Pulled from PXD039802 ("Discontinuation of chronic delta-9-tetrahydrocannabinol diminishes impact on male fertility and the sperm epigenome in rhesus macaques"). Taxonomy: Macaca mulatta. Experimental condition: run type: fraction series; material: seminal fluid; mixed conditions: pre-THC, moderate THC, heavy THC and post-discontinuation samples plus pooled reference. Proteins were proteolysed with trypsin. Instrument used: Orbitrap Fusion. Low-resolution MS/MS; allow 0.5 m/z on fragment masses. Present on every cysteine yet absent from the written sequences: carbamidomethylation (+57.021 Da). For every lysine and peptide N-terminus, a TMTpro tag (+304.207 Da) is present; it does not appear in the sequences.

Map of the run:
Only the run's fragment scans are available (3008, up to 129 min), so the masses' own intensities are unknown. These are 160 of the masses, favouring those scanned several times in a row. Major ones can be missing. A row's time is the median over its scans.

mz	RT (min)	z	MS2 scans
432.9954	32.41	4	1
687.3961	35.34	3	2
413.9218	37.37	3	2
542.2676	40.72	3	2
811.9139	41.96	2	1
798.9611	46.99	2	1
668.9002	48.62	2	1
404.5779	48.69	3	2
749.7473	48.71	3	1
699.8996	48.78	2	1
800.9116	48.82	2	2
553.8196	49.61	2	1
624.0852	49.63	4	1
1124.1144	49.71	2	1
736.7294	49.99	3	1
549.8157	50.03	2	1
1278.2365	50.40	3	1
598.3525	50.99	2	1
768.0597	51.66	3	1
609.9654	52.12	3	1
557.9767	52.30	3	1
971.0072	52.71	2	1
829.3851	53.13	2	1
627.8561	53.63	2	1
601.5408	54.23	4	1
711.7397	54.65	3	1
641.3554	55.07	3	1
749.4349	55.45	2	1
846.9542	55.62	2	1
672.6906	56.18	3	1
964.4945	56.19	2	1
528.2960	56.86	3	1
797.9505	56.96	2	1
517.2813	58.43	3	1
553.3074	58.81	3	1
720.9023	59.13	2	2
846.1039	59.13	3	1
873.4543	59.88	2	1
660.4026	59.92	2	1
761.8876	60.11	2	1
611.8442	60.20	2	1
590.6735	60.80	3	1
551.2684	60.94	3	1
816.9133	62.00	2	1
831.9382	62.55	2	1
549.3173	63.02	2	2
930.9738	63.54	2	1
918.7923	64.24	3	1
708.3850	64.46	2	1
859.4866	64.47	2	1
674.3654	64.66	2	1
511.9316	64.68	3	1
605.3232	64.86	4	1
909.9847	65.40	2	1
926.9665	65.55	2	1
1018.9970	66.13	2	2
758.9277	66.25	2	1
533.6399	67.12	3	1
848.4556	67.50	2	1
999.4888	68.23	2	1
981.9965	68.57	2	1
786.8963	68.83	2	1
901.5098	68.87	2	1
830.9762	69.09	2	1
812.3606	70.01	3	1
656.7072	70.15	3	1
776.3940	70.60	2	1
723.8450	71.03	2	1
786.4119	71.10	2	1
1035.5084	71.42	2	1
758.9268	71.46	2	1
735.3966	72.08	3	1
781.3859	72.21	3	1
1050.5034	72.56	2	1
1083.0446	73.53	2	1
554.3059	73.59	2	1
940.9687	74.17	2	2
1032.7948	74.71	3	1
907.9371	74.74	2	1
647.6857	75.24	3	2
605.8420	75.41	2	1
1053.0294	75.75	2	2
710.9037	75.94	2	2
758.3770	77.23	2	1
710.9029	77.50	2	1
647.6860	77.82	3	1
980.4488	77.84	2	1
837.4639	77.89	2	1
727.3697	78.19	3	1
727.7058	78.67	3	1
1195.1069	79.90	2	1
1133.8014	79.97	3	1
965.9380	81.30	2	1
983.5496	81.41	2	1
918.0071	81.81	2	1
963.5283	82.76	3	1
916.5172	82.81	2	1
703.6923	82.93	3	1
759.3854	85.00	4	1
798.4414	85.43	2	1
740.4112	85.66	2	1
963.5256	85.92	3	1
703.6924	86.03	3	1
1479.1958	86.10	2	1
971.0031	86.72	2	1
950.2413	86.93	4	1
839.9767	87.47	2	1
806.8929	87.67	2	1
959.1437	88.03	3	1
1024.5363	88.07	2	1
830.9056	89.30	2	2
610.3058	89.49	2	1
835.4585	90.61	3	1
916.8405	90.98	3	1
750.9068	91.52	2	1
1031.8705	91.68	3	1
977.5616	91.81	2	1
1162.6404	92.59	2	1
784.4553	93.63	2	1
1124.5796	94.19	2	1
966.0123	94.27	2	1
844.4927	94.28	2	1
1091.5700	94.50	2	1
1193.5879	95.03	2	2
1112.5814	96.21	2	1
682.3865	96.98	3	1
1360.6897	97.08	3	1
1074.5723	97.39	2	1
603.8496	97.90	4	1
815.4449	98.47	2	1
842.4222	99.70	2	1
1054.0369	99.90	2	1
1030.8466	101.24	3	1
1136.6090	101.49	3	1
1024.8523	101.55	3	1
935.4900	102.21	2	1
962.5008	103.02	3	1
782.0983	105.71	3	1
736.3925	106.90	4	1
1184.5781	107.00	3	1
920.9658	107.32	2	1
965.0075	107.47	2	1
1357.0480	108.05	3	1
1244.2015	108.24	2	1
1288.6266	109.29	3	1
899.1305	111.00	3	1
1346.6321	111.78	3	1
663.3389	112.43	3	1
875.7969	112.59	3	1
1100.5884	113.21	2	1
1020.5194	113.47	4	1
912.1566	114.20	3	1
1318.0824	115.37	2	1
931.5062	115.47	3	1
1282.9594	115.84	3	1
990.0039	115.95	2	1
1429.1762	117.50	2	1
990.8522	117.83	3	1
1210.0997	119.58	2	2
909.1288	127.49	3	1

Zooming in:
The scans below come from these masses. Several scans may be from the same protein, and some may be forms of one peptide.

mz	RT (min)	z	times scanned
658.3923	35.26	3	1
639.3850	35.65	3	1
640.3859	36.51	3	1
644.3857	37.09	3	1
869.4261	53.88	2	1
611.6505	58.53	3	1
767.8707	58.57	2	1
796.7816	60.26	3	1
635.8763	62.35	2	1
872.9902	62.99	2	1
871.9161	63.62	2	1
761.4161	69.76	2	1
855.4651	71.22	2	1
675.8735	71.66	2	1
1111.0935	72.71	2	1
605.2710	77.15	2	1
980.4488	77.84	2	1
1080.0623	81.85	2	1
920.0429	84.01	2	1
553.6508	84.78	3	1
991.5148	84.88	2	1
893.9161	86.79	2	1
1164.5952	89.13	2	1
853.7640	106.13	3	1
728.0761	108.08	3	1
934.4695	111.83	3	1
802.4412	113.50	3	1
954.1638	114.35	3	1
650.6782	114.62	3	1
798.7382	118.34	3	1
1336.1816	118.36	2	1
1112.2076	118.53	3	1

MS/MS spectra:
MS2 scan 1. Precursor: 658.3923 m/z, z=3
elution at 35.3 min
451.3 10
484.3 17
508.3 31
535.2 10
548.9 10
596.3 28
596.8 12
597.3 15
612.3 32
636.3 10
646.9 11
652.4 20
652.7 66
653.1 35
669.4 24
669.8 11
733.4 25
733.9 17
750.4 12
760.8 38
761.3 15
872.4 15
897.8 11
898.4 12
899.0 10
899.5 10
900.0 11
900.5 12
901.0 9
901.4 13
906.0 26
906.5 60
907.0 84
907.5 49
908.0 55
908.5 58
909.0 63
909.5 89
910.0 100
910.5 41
Peak annotations: precursor-18^3+ (652.7), b6^2+ (612.3), y2 (508.3), b7^2+ (669.4), b3^2+ (484.3), b8^2+ (733.9), y4 (750.4), y3 (636.3), y1 (451.3)
Peptide: KTEGAQNQGK 99%
From: Ribosome-binding protein 1 (RRBP1, F6TEB4)

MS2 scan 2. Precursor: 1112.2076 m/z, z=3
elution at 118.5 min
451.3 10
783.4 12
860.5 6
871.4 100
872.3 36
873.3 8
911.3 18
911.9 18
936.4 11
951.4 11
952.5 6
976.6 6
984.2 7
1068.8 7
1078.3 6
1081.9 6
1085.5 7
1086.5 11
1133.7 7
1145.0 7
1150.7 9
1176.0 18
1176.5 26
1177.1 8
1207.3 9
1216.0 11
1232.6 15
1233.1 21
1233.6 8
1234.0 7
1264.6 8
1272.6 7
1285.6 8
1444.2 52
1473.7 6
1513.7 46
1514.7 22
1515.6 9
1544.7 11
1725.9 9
Peak annotations: y7 (871.4), b10 (1513.7), y7 13C (872.3), b17^2+ (1176.5), b10 13C (1514.7), b18^2+ (1233.1), y15^2+ (911.3), b4 (783.4), b12 (1725.9), b8 (1285.6), y8 (984.2), b14^2+ (976.6)
Peptide: DSLYPYLEDIPDPEVNWIPCNNPNR 90%
From: Pantetheinase (EGK_15340, G7MQC4)

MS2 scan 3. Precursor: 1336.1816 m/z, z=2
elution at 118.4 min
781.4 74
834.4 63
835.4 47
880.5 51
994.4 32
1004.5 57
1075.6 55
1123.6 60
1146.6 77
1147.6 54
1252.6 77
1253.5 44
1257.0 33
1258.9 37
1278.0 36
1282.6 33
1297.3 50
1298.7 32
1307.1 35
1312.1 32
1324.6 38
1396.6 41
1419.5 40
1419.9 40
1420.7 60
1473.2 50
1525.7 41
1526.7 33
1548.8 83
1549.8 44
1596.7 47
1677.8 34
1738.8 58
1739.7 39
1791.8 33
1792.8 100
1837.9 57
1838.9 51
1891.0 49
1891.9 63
Peak annotations: y16 (1548.8), y12 (1146.6), b8 (1252.6), b4 (781.4), y19 13C (1891.9), y8 (834.4), b7 (1123.6), b14 (1738.8), y10 (1004.5), b15 (1837.9), y11 (1075.6), y12 13C (1147.6), b5 (880.5), b15 13C (1838.9), y19 (1891.0), b12 (1596.7), b8 13C (1253.5), y16 13C (1549.8), b10 (1396.6), b11 (1525.7), y15 (1419.5), b14 13C (1739.7), y17 (1677.8), b11 13C (1526.7), y18 (1791.8), b6 (994.4)
Peptide: SFLEVNEEGSEAAAVSGMIAISR 99%
From: Neuroserpin (SERPINI1, F6V360)

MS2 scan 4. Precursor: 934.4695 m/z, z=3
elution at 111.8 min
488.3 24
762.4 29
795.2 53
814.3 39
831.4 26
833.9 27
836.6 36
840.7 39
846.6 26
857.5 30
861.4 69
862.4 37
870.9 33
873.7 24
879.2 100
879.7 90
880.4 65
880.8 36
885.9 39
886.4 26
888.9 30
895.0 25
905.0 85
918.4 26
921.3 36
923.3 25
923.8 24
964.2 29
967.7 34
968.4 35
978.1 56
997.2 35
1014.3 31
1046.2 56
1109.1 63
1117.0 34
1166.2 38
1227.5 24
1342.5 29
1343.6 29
Peak annotations: y16^2+ (879.2), b5 (861.4), y7 (814.3), b5 13C (862.4), b15-18^2+ (921.3), y12 (1342.5), y12 13C (1343.6), b4 (762.4), b21^3+ (846.6), y11 (1227.5)
Peptide: SPCIVLADADLDNAVEFAHHGVF 75%
From: aldehyde dehydrogenase (NAD(+)) (ALDH1A1, A0A5F7ZL92), if the peptide is right

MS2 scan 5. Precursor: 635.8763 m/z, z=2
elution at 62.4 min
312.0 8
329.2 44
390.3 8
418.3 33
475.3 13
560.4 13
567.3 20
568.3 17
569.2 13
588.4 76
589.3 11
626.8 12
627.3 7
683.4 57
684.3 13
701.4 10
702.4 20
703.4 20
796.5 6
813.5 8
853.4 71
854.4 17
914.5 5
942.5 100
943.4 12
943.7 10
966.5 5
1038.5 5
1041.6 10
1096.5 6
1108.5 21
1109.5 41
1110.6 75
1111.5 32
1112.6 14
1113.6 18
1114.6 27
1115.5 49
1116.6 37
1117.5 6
Peak annotations: b6 (942.5), b3 (588.4), y8 (853.4), y6 (683.4), y3 (329.2), b1 (418.3), y8 13C (854.4), y6 13C (684.3), a3 (560.4), b2 (475.3), precursor-18^2+ (626.8), b6 13C (943.4), b3 13C (589.3), b5 (813.5), a1 (390.3), b8 (1096.5), a6 (914.5)
Peptide: LGLPQEPGR 99%
From: Golgi membrane protein 1 (GOLM1, F7FX41)

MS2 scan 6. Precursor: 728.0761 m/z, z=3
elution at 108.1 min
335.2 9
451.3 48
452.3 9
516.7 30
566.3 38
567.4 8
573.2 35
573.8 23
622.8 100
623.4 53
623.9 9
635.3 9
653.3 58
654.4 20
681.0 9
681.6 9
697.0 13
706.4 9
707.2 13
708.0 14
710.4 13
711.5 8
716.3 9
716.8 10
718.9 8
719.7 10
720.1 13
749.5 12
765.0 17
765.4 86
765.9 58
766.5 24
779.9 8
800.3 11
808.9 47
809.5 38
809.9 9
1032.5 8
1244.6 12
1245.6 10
Peak annotations: b9^2+ (622.8), b12^2+ (765.4), y3 (653.3), y1 (451.3), b13^2+ (808.9), y2 (566.3), b8^2+ (573.2), b7^2+ (516.7), y3 13C (654.4), b9 (1244.6), b9 13C (1245.6), y1 13C (452.3), y3-18 (635.3), y4-18 (706.4), b7 (1032.5), y2 13C (567.4)
Peptide: DLADELALVDVASDK 90%
From: L-lactate dehydrogenase (LDHC, F6R1L3)

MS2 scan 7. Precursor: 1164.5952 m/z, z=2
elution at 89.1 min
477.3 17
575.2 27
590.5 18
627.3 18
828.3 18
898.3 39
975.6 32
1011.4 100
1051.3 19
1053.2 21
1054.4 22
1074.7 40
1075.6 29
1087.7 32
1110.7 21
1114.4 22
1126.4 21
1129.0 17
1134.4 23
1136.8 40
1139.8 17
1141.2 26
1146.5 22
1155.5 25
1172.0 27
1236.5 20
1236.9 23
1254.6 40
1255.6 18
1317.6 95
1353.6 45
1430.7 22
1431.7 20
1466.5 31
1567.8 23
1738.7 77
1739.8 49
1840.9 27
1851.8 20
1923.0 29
Peak annotations: y8 (1011.4), b10 (1317.6), y15 (1738.7), y15 13C (1739.8), y11 (1353.6), y10 (1254.6), b8 (1074.7), y7 (898.3), b7 (975.6), y12 (1466.5), y17 (1923.0), b8 13C (1075.6), b14 (1840.9), y5 (575.2), precursor-18^2+ (1155.5), y13 (1567.8), y9 (1126.4), y16 (1851.8), y10-18 (1236.5), y10 13C (1255.6), b3 (590.5), b2 (477.3)
Peptide: TAIGNTLVQDICYSPDTR 99%
From: Phenazine biosynthesis-like domain-containing protein (PBLD, A0A1D5R8Z0)

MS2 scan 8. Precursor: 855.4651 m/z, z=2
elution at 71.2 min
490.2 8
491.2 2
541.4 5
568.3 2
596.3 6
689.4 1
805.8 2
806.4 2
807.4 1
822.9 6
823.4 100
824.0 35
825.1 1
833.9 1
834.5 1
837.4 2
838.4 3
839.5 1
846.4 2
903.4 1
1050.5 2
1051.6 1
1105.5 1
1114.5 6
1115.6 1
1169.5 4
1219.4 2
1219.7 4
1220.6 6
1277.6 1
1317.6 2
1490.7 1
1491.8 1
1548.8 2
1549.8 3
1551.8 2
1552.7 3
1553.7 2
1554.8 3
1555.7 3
Peak annotations: b3 (596.3), y10 (1114.5), y5 (541.4), b8 (1169.5), b5 (806.4), a3 (568.3), b5 13C (807.4), y10 13C (1115.6)
Peptide: GAYPLSM(+15.99)EPIGVR 90%
From: Ceruloplasmin (CP, F7GFB4)

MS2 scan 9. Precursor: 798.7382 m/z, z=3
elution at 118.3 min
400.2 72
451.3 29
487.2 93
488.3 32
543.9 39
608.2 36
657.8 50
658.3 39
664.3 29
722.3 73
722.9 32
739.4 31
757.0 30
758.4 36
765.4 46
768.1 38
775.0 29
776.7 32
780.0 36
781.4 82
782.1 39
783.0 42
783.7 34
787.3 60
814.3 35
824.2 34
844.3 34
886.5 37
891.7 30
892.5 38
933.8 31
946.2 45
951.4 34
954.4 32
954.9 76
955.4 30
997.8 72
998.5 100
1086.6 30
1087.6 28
Peak annotations: y4 (487.2), b13^2+ (954.9), b10^2+ (722.3), y3 (400.2), b9^2+ (657.8), y6 (765.4), b8^2+ (608.2), y7 (951.4), y4 13C (488.3), b7 (1086.6), y13^2+ (775.0)
Peptide: TYYIAAVEVEWDYSPQR 90%
From: Ceruloplasmin (CP, F7GFB4)

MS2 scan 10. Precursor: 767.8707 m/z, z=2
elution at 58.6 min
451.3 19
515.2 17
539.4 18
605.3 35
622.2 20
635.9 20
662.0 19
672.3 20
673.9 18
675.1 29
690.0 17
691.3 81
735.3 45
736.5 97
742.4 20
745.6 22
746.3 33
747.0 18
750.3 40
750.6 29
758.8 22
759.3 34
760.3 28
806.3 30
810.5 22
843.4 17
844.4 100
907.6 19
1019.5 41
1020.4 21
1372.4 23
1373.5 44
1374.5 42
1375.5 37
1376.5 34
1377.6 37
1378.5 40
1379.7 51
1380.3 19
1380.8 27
Peak annotations: b5 (844.4), y5 (691.3), y6 (806.3), precursor-18^2+ (758.8), b3 (672.3)
Peptide: GYFGDEQQMR 90%
From: ADAM metallopeptidase domain 7 (ADAM7, A0A5K1VF20)

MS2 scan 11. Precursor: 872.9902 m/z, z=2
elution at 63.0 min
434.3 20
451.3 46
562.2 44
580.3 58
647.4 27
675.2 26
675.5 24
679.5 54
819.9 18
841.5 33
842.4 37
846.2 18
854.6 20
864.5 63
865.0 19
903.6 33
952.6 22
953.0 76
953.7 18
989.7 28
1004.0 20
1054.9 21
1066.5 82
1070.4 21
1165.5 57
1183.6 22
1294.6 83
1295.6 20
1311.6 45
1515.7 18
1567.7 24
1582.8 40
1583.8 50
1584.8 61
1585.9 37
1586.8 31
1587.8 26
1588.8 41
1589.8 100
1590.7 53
Peak annotations: b8 (1294.6), b6 (1066.5), y2 (580.3), b7 (1165.5), y3 (679.5), y1 (451.3), y8 (1311.6), b2 (562.2), y4 (842.4), b5 (903.6), a3 (647.4), b3 (675.2), y7 (1183.6), y6 (1070.4), b1 or y1-17 (434.3), b8 13C (1295.6)
Peptide: EQINNYVEK 99%
From: Alpha-1-antitrypsin (LOC701220, A0A5F8ANV5)

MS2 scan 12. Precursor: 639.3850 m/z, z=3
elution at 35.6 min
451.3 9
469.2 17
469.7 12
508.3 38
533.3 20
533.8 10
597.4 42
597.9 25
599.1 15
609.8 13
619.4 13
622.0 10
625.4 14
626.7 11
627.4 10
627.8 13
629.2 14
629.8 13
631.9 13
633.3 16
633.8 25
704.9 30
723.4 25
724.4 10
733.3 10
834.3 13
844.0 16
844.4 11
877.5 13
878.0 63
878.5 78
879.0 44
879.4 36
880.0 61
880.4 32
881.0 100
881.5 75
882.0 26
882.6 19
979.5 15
Peak annotations: b6^2+ (597.4), y2 (508.3), b8^2+ (704.9), y4 (723.4), precursor-18^3+ (633.8), b5^2+ (533.3), b3^2+ (469.2), y7 (979.5), y3-17 (619.4), b9^2+ (733.3), y4 13C (724.4), y1 (451.3)
Peptide: KAEGAQSQGK 99%
From: Ribosome-binding protein 1 (RRBP1, F6TEB4)

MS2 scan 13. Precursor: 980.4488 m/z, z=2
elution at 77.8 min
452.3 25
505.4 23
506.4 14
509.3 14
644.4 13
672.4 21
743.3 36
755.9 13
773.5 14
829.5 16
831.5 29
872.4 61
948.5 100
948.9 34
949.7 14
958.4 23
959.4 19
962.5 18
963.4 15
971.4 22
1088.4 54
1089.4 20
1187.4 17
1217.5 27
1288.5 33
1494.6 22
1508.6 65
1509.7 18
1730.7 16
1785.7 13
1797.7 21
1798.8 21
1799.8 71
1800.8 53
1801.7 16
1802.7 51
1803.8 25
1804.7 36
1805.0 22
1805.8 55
Peak annotations: y12 (1508.6), y6 or b5 (872.4), y8 (1088.4), y5 (743.3), y10 (1288.5), b8 (1217.5), b1 (452.3), precursor-18^2+ (971.4), b10 (1494.6), b3 (672.4), y8 13C (1089.4), y12 13C (1509.7), y9 (1187.4), b2 (509.3), b4 (773.5), a3 (644.4), b12 (1785.7)
Peptide: FGYTVSEENYMCR 99%
From: Glucosamine 6-phosphate N-acetyltransferase (GNPNAT1, F7BLF8)

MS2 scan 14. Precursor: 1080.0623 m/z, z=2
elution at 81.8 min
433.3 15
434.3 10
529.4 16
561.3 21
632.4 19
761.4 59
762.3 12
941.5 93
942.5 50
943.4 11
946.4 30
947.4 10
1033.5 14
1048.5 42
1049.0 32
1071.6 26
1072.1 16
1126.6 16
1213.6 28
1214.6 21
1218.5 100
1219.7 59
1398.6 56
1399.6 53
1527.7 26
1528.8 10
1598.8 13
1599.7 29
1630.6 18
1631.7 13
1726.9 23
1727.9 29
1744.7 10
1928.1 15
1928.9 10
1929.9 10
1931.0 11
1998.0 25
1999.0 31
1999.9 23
Peak annotations: b9 (1218.5), y8 (941.5), b9 13C (1219.7), b4 (761.4), y13 (1398.6), y13 13C (1399.6), y8 13C (942.5), b6 (946.4), y16 13C (1727.9), y11 (1213.6), y14 (1527.7), y16 (1726.9), b2 (561.3), y11 13C (1214.6), b3 (632.4), b12 (1630.6), y5 (529.4), y10 (1126.6), b1 (433.3), b15 (1928.1), b7 (1033.5), y15 (1598.8), b12 13C (1631.7), b4 13C (762.3), b15 13C (1928.9), b6 13C (947.4), y14 13C (1528.8)
Peptide: QQAEGQSGQPWELALGR 99%
From: Apolipoprotein E (APOE, Q28502)

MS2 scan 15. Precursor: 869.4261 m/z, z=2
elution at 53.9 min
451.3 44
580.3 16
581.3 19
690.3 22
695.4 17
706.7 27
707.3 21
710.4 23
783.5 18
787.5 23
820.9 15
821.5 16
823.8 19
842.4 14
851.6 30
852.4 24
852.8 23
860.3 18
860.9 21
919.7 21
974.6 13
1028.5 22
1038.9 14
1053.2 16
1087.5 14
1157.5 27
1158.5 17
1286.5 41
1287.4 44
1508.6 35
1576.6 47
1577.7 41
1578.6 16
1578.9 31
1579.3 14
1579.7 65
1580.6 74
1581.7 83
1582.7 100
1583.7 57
Peak annotations: y1 (451.3), b7 (1287.4), y7 (1286.5), y6 (1157.5), b3 (710.4), y3-18 (690.3), y5 (1028.5), b2 (581.3), precursor-18^2+ (860.3), b6 (1158.5), y2 (580.3), a4 (842.4)
Peptide: FEECCQEK 99%
From: Vitamin D-binding protein (GC, F6WR51)

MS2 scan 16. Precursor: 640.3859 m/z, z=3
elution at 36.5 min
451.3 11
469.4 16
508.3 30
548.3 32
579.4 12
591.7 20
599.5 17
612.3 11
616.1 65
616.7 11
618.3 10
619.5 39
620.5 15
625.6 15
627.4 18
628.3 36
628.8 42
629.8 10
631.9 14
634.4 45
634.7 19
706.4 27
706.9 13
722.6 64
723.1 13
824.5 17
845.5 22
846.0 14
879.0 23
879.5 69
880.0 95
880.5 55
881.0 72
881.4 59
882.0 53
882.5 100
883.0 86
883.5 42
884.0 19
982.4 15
Peak annotations: precursor-18^3+ (634.4), b5^2+ (548.3), y2 (508.3), b8^2+ (706.4), y9^2+ or b6^2+ (591.7), y5 (824.5), b3^2+ (469.4), y7 (982.4), y1 (451.3), y3-18 (618.3)
Peptide: KAEGTSTQGK 98%
From: Ribosome-binding protein 1 (RRBP1, F6TEB4)

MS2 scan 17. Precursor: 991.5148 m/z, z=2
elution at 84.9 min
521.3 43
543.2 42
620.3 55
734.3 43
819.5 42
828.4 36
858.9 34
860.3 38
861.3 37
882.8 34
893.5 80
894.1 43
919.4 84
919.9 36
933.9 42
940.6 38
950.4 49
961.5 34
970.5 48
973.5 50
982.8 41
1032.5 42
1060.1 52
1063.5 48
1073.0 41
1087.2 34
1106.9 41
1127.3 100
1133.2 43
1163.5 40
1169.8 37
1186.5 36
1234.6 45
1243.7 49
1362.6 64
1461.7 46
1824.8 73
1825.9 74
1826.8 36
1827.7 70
Peak annotations: y8 (919.4), y12 (1362.6), b3 (620.3), b6 (950.4), b7 (1063.5), y13 (1461.7), y11 (1234.6), b2 (521.3), y6 (734.3), y9 (1032.5), b5 (819.5), precursor-18^2+ (982.8), y10 (1163.5)
Peptide: SEVQAMLGQSTEELR 99%
From: Apolipoprotein E (APOE, Q28502)

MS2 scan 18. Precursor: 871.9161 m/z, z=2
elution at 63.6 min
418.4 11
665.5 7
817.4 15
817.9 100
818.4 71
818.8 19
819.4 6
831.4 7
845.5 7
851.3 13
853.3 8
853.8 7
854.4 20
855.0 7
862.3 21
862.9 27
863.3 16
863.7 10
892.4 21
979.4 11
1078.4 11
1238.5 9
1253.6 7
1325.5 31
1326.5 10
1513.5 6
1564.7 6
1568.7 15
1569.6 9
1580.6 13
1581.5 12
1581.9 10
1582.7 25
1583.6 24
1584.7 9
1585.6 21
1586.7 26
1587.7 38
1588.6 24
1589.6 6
Peak annotations: y10 (1325.5), precursor-18^2+ (862.9), b5 (892.4), b10 (1568.7), y6 (851.3), y8 (1078.4), b1 (418.4), y7 (979.4), y10 13C (1326.5), y9 (1238.5), b10 13C (1569.6), b3 (665.5), b8 (1253.6)
Peptide: LSCVQCNSWER 99%
From: LY6/PLAUR domain containing 8 (LYPD8, F7HLJ9)

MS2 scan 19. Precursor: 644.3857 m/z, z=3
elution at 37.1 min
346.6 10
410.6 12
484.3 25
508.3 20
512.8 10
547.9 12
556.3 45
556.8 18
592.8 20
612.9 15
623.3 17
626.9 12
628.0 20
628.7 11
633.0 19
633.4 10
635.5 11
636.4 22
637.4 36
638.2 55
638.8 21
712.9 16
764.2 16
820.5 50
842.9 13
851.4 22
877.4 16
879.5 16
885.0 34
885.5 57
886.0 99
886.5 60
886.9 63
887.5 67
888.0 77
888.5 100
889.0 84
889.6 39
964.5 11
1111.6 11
Peak annotations: y5 (820.5), b5^2+ (556.3), b3^2+ (484.3), y3 (636.4), precursor-18^3+ (638.8), y2 (508.3), y5^2+ (410.6), b5 (1111.6), y7 (964.5), b4^2+ (512.8)
Peptide: KTEGSPSQGK 99%
From: Ribosome-binding protein 1 (RRBP1, F6TEB4)

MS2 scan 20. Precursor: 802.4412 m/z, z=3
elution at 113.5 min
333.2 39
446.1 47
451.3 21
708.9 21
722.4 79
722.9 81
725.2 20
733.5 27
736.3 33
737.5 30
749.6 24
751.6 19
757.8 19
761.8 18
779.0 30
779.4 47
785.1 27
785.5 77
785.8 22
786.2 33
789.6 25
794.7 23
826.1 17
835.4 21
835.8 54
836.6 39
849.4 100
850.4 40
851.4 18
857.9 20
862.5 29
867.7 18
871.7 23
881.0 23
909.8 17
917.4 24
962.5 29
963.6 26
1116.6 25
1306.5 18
Peak annotations: y7 (849.4), b10^2+ (722.4), b12^2+ (835.8), b11^2+ (779.4), y7 13C (850.4), y14^2+ (836.6), y6 (736.3), y8 (962.5), b4 (733.5), b17^2+ (1116.6), b13^2+ (917.4), b9 (1306.5)
Peptide: MLALSLEDEHLLYGDIIR 90%
From: Hexosyltransferase (B3GALNT1, F6UCJ0)

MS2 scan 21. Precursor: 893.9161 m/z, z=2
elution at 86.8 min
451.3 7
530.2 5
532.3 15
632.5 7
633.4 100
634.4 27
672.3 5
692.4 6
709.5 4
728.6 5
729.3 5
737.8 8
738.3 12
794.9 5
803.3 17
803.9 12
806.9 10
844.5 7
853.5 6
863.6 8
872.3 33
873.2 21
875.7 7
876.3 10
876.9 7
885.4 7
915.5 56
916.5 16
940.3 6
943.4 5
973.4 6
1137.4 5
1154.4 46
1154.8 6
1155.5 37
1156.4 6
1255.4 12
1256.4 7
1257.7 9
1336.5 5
Peak annotations: b3 (633.4), b6 (915.5), y10 (1154.4), y7 (872.3), b3 13C (634.4), y7 13C (873.2), b6 13C (916.5), b2 (532.3), y11 (1255.4), b9 (1257.7), y11 13C (1256.4), b5 (844.5), y8 (943.4), y4 (530.2), y10-17 (1137.4)
Peptide: NLTPNAPNMCGMY 90%
From: Sperm acrosome membrane-associated protein 3 (EGK_08386, G7NGU9)

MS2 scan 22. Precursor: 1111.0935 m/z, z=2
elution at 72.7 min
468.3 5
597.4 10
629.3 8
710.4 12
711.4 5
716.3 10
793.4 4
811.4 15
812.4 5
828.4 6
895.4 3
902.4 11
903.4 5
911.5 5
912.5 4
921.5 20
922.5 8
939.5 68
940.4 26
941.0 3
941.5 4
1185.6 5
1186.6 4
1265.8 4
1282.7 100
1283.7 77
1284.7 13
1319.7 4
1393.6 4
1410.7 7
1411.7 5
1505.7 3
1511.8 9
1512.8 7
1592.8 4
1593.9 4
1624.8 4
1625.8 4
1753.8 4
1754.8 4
Peak annotations: -
Peptide: no reliable match

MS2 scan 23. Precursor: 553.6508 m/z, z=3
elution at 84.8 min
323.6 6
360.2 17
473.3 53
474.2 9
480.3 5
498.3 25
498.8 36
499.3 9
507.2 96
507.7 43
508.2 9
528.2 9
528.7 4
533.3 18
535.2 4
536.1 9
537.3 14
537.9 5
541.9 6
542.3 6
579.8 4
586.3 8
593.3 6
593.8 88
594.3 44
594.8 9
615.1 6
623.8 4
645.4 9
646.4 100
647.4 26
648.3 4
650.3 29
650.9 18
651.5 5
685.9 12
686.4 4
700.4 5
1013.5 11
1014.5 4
Peak annotations: b3 (646.4), y9^2+ (507.2), b8^2+ (593.8), y4 (473.3), b9^2+ (650.3), b3 13C (647.4), y9-18^2+ (498.3), b2 (533.3), y3 (360.2), b7^2+ (537.3), b10^2+ (685.9), y9 (1013.5), y4 13C (474.2), b7-18^2+ (528.2), y5 (586.3), y6 (700.4), b6^2+ (480.3), y9 13C (1014.5)
Peptide: DLLPDTNIIANR 99%
From: ADAM metallopeptidase domain 7 (ADAM7, A0A5K1VF20)

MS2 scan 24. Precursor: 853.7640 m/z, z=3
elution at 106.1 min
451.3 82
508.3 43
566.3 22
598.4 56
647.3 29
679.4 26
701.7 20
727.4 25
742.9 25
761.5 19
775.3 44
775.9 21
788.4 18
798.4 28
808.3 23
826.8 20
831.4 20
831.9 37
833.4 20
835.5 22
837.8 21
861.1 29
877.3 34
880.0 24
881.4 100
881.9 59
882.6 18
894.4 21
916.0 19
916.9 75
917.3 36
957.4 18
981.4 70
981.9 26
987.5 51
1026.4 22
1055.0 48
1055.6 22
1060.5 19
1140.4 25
Peak annotations: b11^2+ (881.4), y1 (451.3), b12^2+ (916.9), b13^2+ (981.4), y2 (598.4), b14^2+ (1055.0), b9^2+ (775.3), b10^2+ (831.9), y4 (798.4), y3 (727.4), y11^2+ (837.8), b8^2+ (701.7)
Peptide: CYEEEQCVFLVAEFK 90%
From: LY6/PLAUR domain containing 8 (LYPD8, F7HLJ9)

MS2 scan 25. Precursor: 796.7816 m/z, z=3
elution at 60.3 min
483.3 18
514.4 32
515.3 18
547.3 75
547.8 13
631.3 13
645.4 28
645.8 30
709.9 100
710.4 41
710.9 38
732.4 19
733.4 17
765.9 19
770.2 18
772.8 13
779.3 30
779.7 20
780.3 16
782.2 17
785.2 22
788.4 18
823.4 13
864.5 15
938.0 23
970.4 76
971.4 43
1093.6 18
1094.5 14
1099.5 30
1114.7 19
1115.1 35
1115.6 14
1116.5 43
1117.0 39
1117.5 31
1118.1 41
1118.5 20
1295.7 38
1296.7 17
Peak annotations: b7^2+ (709.9), y8 (970.4), b4^2+ (547.3), y8 13C (971.4), y11 (1295.7), y4 (514.4), y9 (1099.5), b6^2+ (645.4), b11^2+ (938.0), b3^2+ (483.3), b4 (1093.6), y11 13C (1296.7), b10-18^2+ (864.5), b4 13C (1094.5), b9^2+ (823.4)
Peptide: KVEQPVEPETEPELR 90%
From: Apolipoprotein E (APOE, Q28502)

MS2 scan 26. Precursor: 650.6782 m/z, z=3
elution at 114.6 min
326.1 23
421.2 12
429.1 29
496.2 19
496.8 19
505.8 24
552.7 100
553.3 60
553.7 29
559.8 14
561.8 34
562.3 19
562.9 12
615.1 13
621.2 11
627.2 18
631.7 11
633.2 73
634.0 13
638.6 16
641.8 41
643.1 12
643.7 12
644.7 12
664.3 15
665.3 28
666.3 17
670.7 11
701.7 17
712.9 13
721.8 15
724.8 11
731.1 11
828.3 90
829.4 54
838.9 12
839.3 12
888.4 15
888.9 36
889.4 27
Peak annotations: b7-18^2+ (552.7), y6 (828.3), y6 13C (829.4), b12^2+ (888.9), b7^2+ (561.8), y5 (665.3), b3 (664.3), b11^2+ (838.9), y3 (421.2), y10^2+ or b8^2+ (643.7)
Peptide: IFVEESIYDEFVR 90%
From: aldehyde dehydrogenase (NAD(+)) (ALDH1A1, A0A5F7ZL92)

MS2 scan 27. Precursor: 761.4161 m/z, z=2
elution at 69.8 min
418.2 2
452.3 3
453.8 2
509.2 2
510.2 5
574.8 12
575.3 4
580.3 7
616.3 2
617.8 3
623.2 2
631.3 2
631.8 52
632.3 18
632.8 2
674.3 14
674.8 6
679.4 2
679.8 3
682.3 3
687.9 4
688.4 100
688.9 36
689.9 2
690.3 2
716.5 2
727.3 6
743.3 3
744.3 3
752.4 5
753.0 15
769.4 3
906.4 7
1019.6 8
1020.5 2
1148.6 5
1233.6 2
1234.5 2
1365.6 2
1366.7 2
Peak annotations: b9^2+ (688.4), b8^2+ (631.8), b7^2+ (574.8), b6 (1019.6), b5 (906.4), b7 (1148.6), b6^2+ (510.2), b4 (769.4), b3 (682.3), b6 13C (1020.5), y5 (616.3), b1 (418.2)
Peptide: LTYSHLENIQ 99%
From: Alpha-1-antitrypsin (LOC701220, A0A5F8ANV5)

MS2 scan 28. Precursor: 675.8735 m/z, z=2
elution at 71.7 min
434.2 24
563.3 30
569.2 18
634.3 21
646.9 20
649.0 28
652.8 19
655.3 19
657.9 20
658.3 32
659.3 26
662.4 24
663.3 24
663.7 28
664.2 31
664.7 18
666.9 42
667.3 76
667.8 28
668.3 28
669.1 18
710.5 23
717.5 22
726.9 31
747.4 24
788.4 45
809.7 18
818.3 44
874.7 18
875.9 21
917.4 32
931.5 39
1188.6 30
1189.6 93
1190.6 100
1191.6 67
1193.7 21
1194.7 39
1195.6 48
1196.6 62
Peak annotations: y7 (788.4), b5 (818.3), precursor-18^2+ (666.9), b6 (931.5), y8 (917.4), b2 (563.3), b1 (434.2), b4 (747.4), y6 (717.5), b3 (634.3)
Peptide: EEALALMNR 99%
From: Pantetheinase (EGK_15340, G7MQC4)

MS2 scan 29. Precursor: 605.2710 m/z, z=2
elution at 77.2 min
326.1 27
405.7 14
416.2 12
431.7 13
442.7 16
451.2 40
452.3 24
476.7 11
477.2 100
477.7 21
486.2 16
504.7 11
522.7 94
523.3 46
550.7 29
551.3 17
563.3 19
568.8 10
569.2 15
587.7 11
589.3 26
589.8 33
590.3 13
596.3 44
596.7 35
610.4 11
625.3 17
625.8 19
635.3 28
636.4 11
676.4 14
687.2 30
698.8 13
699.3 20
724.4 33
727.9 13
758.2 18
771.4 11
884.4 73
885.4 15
Peak annotations: b5 (884.4), b2 (523.3), precursor-18^2+ (596.3), b4 (724.4), y5 (687.2), y2 (326.1), b1 (452.3), y6 (758.2), y3 (486.2), b5 13C (885.4), b3 (610.4)
Peptide: FASNCCF 98%
From: Vitamin D-binding protein (GC, F6WR51)

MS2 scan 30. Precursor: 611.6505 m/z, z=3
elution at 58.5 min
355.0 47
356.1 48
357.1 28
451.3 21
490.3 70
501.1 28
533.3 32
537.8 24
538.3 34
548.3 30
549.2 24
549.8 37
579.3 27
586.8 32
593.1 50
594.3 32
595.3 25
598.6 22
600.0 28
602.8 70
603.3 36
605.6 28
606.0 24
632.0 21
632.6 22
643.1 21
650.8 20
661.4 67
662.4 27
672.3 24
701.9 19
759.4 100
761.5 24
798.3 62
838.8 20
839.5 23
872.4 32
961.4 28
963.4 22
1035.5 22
Peak annotations: b5 (759.4), b2 (490.3), y5 (661.4), y6 (798.3), y8^2+ (538.3), b8^2+ (586.8), y4 (533.3), b6 (872.4), y7 (961.4), precursor-18^3+ (605.6), y5 13C (662.4), y11^2+ (672.3), b7 (1035.5), b9^2+ (650.8), b10^2+ (701.9)
Peptide: GQPGDIYHQTWAR 99%
From: Glucosylceramidase (GBA, H9FSU9)

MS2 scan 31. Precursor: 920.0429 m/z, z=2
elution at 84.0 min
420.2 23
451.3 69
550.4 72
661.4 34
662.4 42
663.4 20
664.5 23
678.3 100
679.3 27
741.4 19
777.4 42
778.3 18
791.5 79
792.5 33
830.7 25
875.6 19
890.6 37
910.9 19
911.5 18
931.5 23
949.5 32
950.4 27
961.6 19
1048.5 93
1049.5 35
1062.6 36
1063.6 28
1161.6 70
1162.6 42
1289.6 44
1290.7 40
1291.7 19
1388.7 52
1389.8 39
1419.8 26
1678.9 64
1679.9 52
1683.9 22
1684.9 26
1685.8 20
Peak annotations: b3 or y3 (678.3), b7 (1048.5), y4 (791.5), y2 (550.4), b8 or y8 (1161.6), y1 (451.3), b10 (1388.7), b9 (1289.6), b4 (777.4), b10 13C (1389.8), y5 (890.6), y7 (1062.6), b7 13C (1049.5), y3-17 (661.4), y4 13C (792.5), b6 (949.5), y7 13C (1063.6), y10 (1419.8), b6-18 (931.5), b1 (420.2), precursor-18^2+ (910.9), y6 (961.6), b4 13C (778.3)
Peptide: DEEVTAVLQVK 99%
From: Prolactin-inducible protein homolog (PIP, A0A5F7ZLR3)

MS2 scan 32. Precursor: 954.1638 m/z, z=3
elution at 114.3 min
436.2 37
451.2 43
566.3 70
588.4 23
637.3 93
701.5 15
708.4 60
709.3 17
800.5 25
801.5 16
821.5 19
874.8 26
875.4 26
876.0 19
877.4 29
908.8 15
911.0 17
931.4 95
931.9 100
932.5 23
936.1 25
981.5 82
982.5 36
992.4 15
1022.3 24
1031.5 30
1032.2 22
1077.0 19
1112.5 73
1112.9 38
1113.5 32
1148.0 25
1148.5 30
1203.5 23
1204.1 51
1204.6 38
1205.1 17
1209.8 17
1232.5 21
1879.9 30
Peak annotations: b15-18^2+ (931.4), y3 (637.3), y6 (981.5), b18^2+ (1112.5), y2 (566.3), y4 (708.4), y1 (451.2), y6 13C (982.5), b15 (1879.9), b19^2+ (1148.5), b14-18^2+ (874.8), b5 (800.5), b3 (588.4), b9 (1232.5), b17^2+ (1077.0), y5 (821.5), y4 13C (709.3), b5 13C (801.5), b4 (701.5)
Peptide: VAILVDDMADTCGTICLAADK 99%
From: ribose-phosphate diphosphokinase (PRPS1L1, A0A5F8A181)

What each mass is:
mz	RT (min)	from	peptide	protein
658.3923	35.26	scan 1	KTEGAQNQGK	RRBP1
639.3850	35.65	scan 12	KAEGAQSQGK	RRBP1
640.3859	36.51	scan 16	KAEGTSTQGK	RRBP1
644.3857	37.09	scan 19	KTEGSPSQGK	RRBP1
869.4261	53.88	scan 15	FEECCQEK	Vitamin D-binding protein (F6WR51)
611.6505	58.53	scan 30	GQPGDIYHQTWAR	GBA
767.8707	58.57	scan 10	GYFGDEQQMR	ADAM7
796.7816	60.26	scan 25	KVEQPVEPETEPELR	APOE
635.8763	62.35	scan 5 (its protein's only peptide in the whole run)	LGLPQEPGR	GOLM1 (rests on one peptide)
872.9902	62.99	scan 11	EQINNYVEK	Alpha-1-antitrypsin (A0A5F8ANV5)
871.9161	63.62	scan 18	LSCVQCNSWER	LYPD8
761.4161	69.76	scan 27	LTYSHLENIQ	Alpha-1-antitrypsin (A0A5F8ANV5)
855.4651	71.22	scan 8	GAYPLSM(+15.99)EPIGVR	Ceruloplasmin (F7GFB4)
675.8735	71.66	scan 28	EEALALMNR	Pantetheinase (G7MQC4)
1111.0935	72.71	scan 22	not assigned	-
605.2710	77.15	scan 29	FASNCCF	Vitamin D-binding protein (F6WR51)
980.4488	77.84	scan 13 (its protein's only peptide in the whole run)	FGYTVSEENYMCR	GNPNAT1 (rests on one peptide)
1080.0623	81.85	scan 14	QQAEGQSGQPWELALGR	APOE
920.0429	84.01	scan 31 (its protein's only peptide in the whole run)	DEEVTAVLQVK	PIP (rests on one peptide)
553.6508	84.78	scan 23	DLLPDTNIIANR	ADAM7
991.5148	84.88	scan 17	SEVQAMLGQSTEELR	APOE
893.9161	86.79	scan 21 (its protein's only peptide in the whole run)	NLTPNAPNMCGMY	Sperm acrosome membrane-associated protein 3 (G7NGU9) (rests on one peptide)
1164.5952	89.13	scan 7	TAIGNTLVQDICYSPDTR	PBLD
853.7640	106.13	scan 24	CYEEEQCVFLVAEFK	LYPD8
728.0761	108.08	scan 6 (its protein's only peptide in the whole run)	DLADELALVDVASDK	LDHC (rests on one peptide)
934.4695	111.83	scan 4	SPCIVLADADLDNAVEFAHHGVF (uncertain)	ALDH1A1, if the peptide is right
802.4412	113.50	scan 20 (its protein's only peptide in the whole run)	MLALSLEDEHLLYGDIIR	B3GALNT1 (rests on one peptide)
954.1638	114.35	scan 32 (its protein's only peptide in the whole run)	VAILVDDMADTCGTICLAADK	PRPS1L1 (rests on one peptide)
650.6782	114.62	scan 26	IFVEESIYDEFVR	ALDH1A1
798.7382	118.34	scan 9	TYYIAAVEVEWDYSPQR	Ceruloplasmin (F7GFB4)
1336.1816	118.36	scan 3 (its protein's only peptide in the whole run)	SFLEVNEEGSEAAAVSGMIAISR	SERPINI1 (rests on one peptide)
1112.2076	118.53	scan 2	DSLYPYLEDIPDPEVNWIPCNNPNR	Pantetheinase (G7MQC4)

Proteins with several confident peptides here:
- Scans 1, 12, 16 and 19: 4 peptides of Ribosome-binding protein 1 (RRBP1, F6TEB4). These scans cover residues 291-300, 381-390, 471-480 and 599-608 of its 1548 residues.
- Scans 2 and 28: 2 peptides of Pantetheinase (EGK_15340, G7MQC4). These scans cover residues 47-55 and 90-114 of its 513 residues.
- Scans 8 and 9: 2 peptides of Ceruloplasmin (CP, F7GFB4). These scans cover residues 469-481 and 733-749 of its 1090 residues.
- Scans 10 and 23: 2 peptides of ADAM metallopeptidase domain 7 (ADAM7, A0A5K1VF20). These scans cover residues 321-332 and 715-724 of its 776 residues.
- Scans 11 and 27: 2 peptides of Alpha-1-antitrypsin (LOC701220, A0A5F8ANV5). These scans cover residues 180-188 and 292-301 of its 419 residues.
- Scans 14, 17 and 25: 3 peptides of Apolipoprotein E (APOE, Q28502). These scans cover residues 19-50 and 138-152 of its 295 residues.
- Scans 15 and 29: 2 peptides of Vitamin D-binding protein (GC, F6WR51). These scans cover residues 312-319 and 464-470 of its 509 residues.
- Scans 18 and 24: 2 peptides of LY6/PLAUR domain containing 8 (LYPD8, F7HLJ9). These scans cover residues 21-31 and 144-158 of its 238 residues.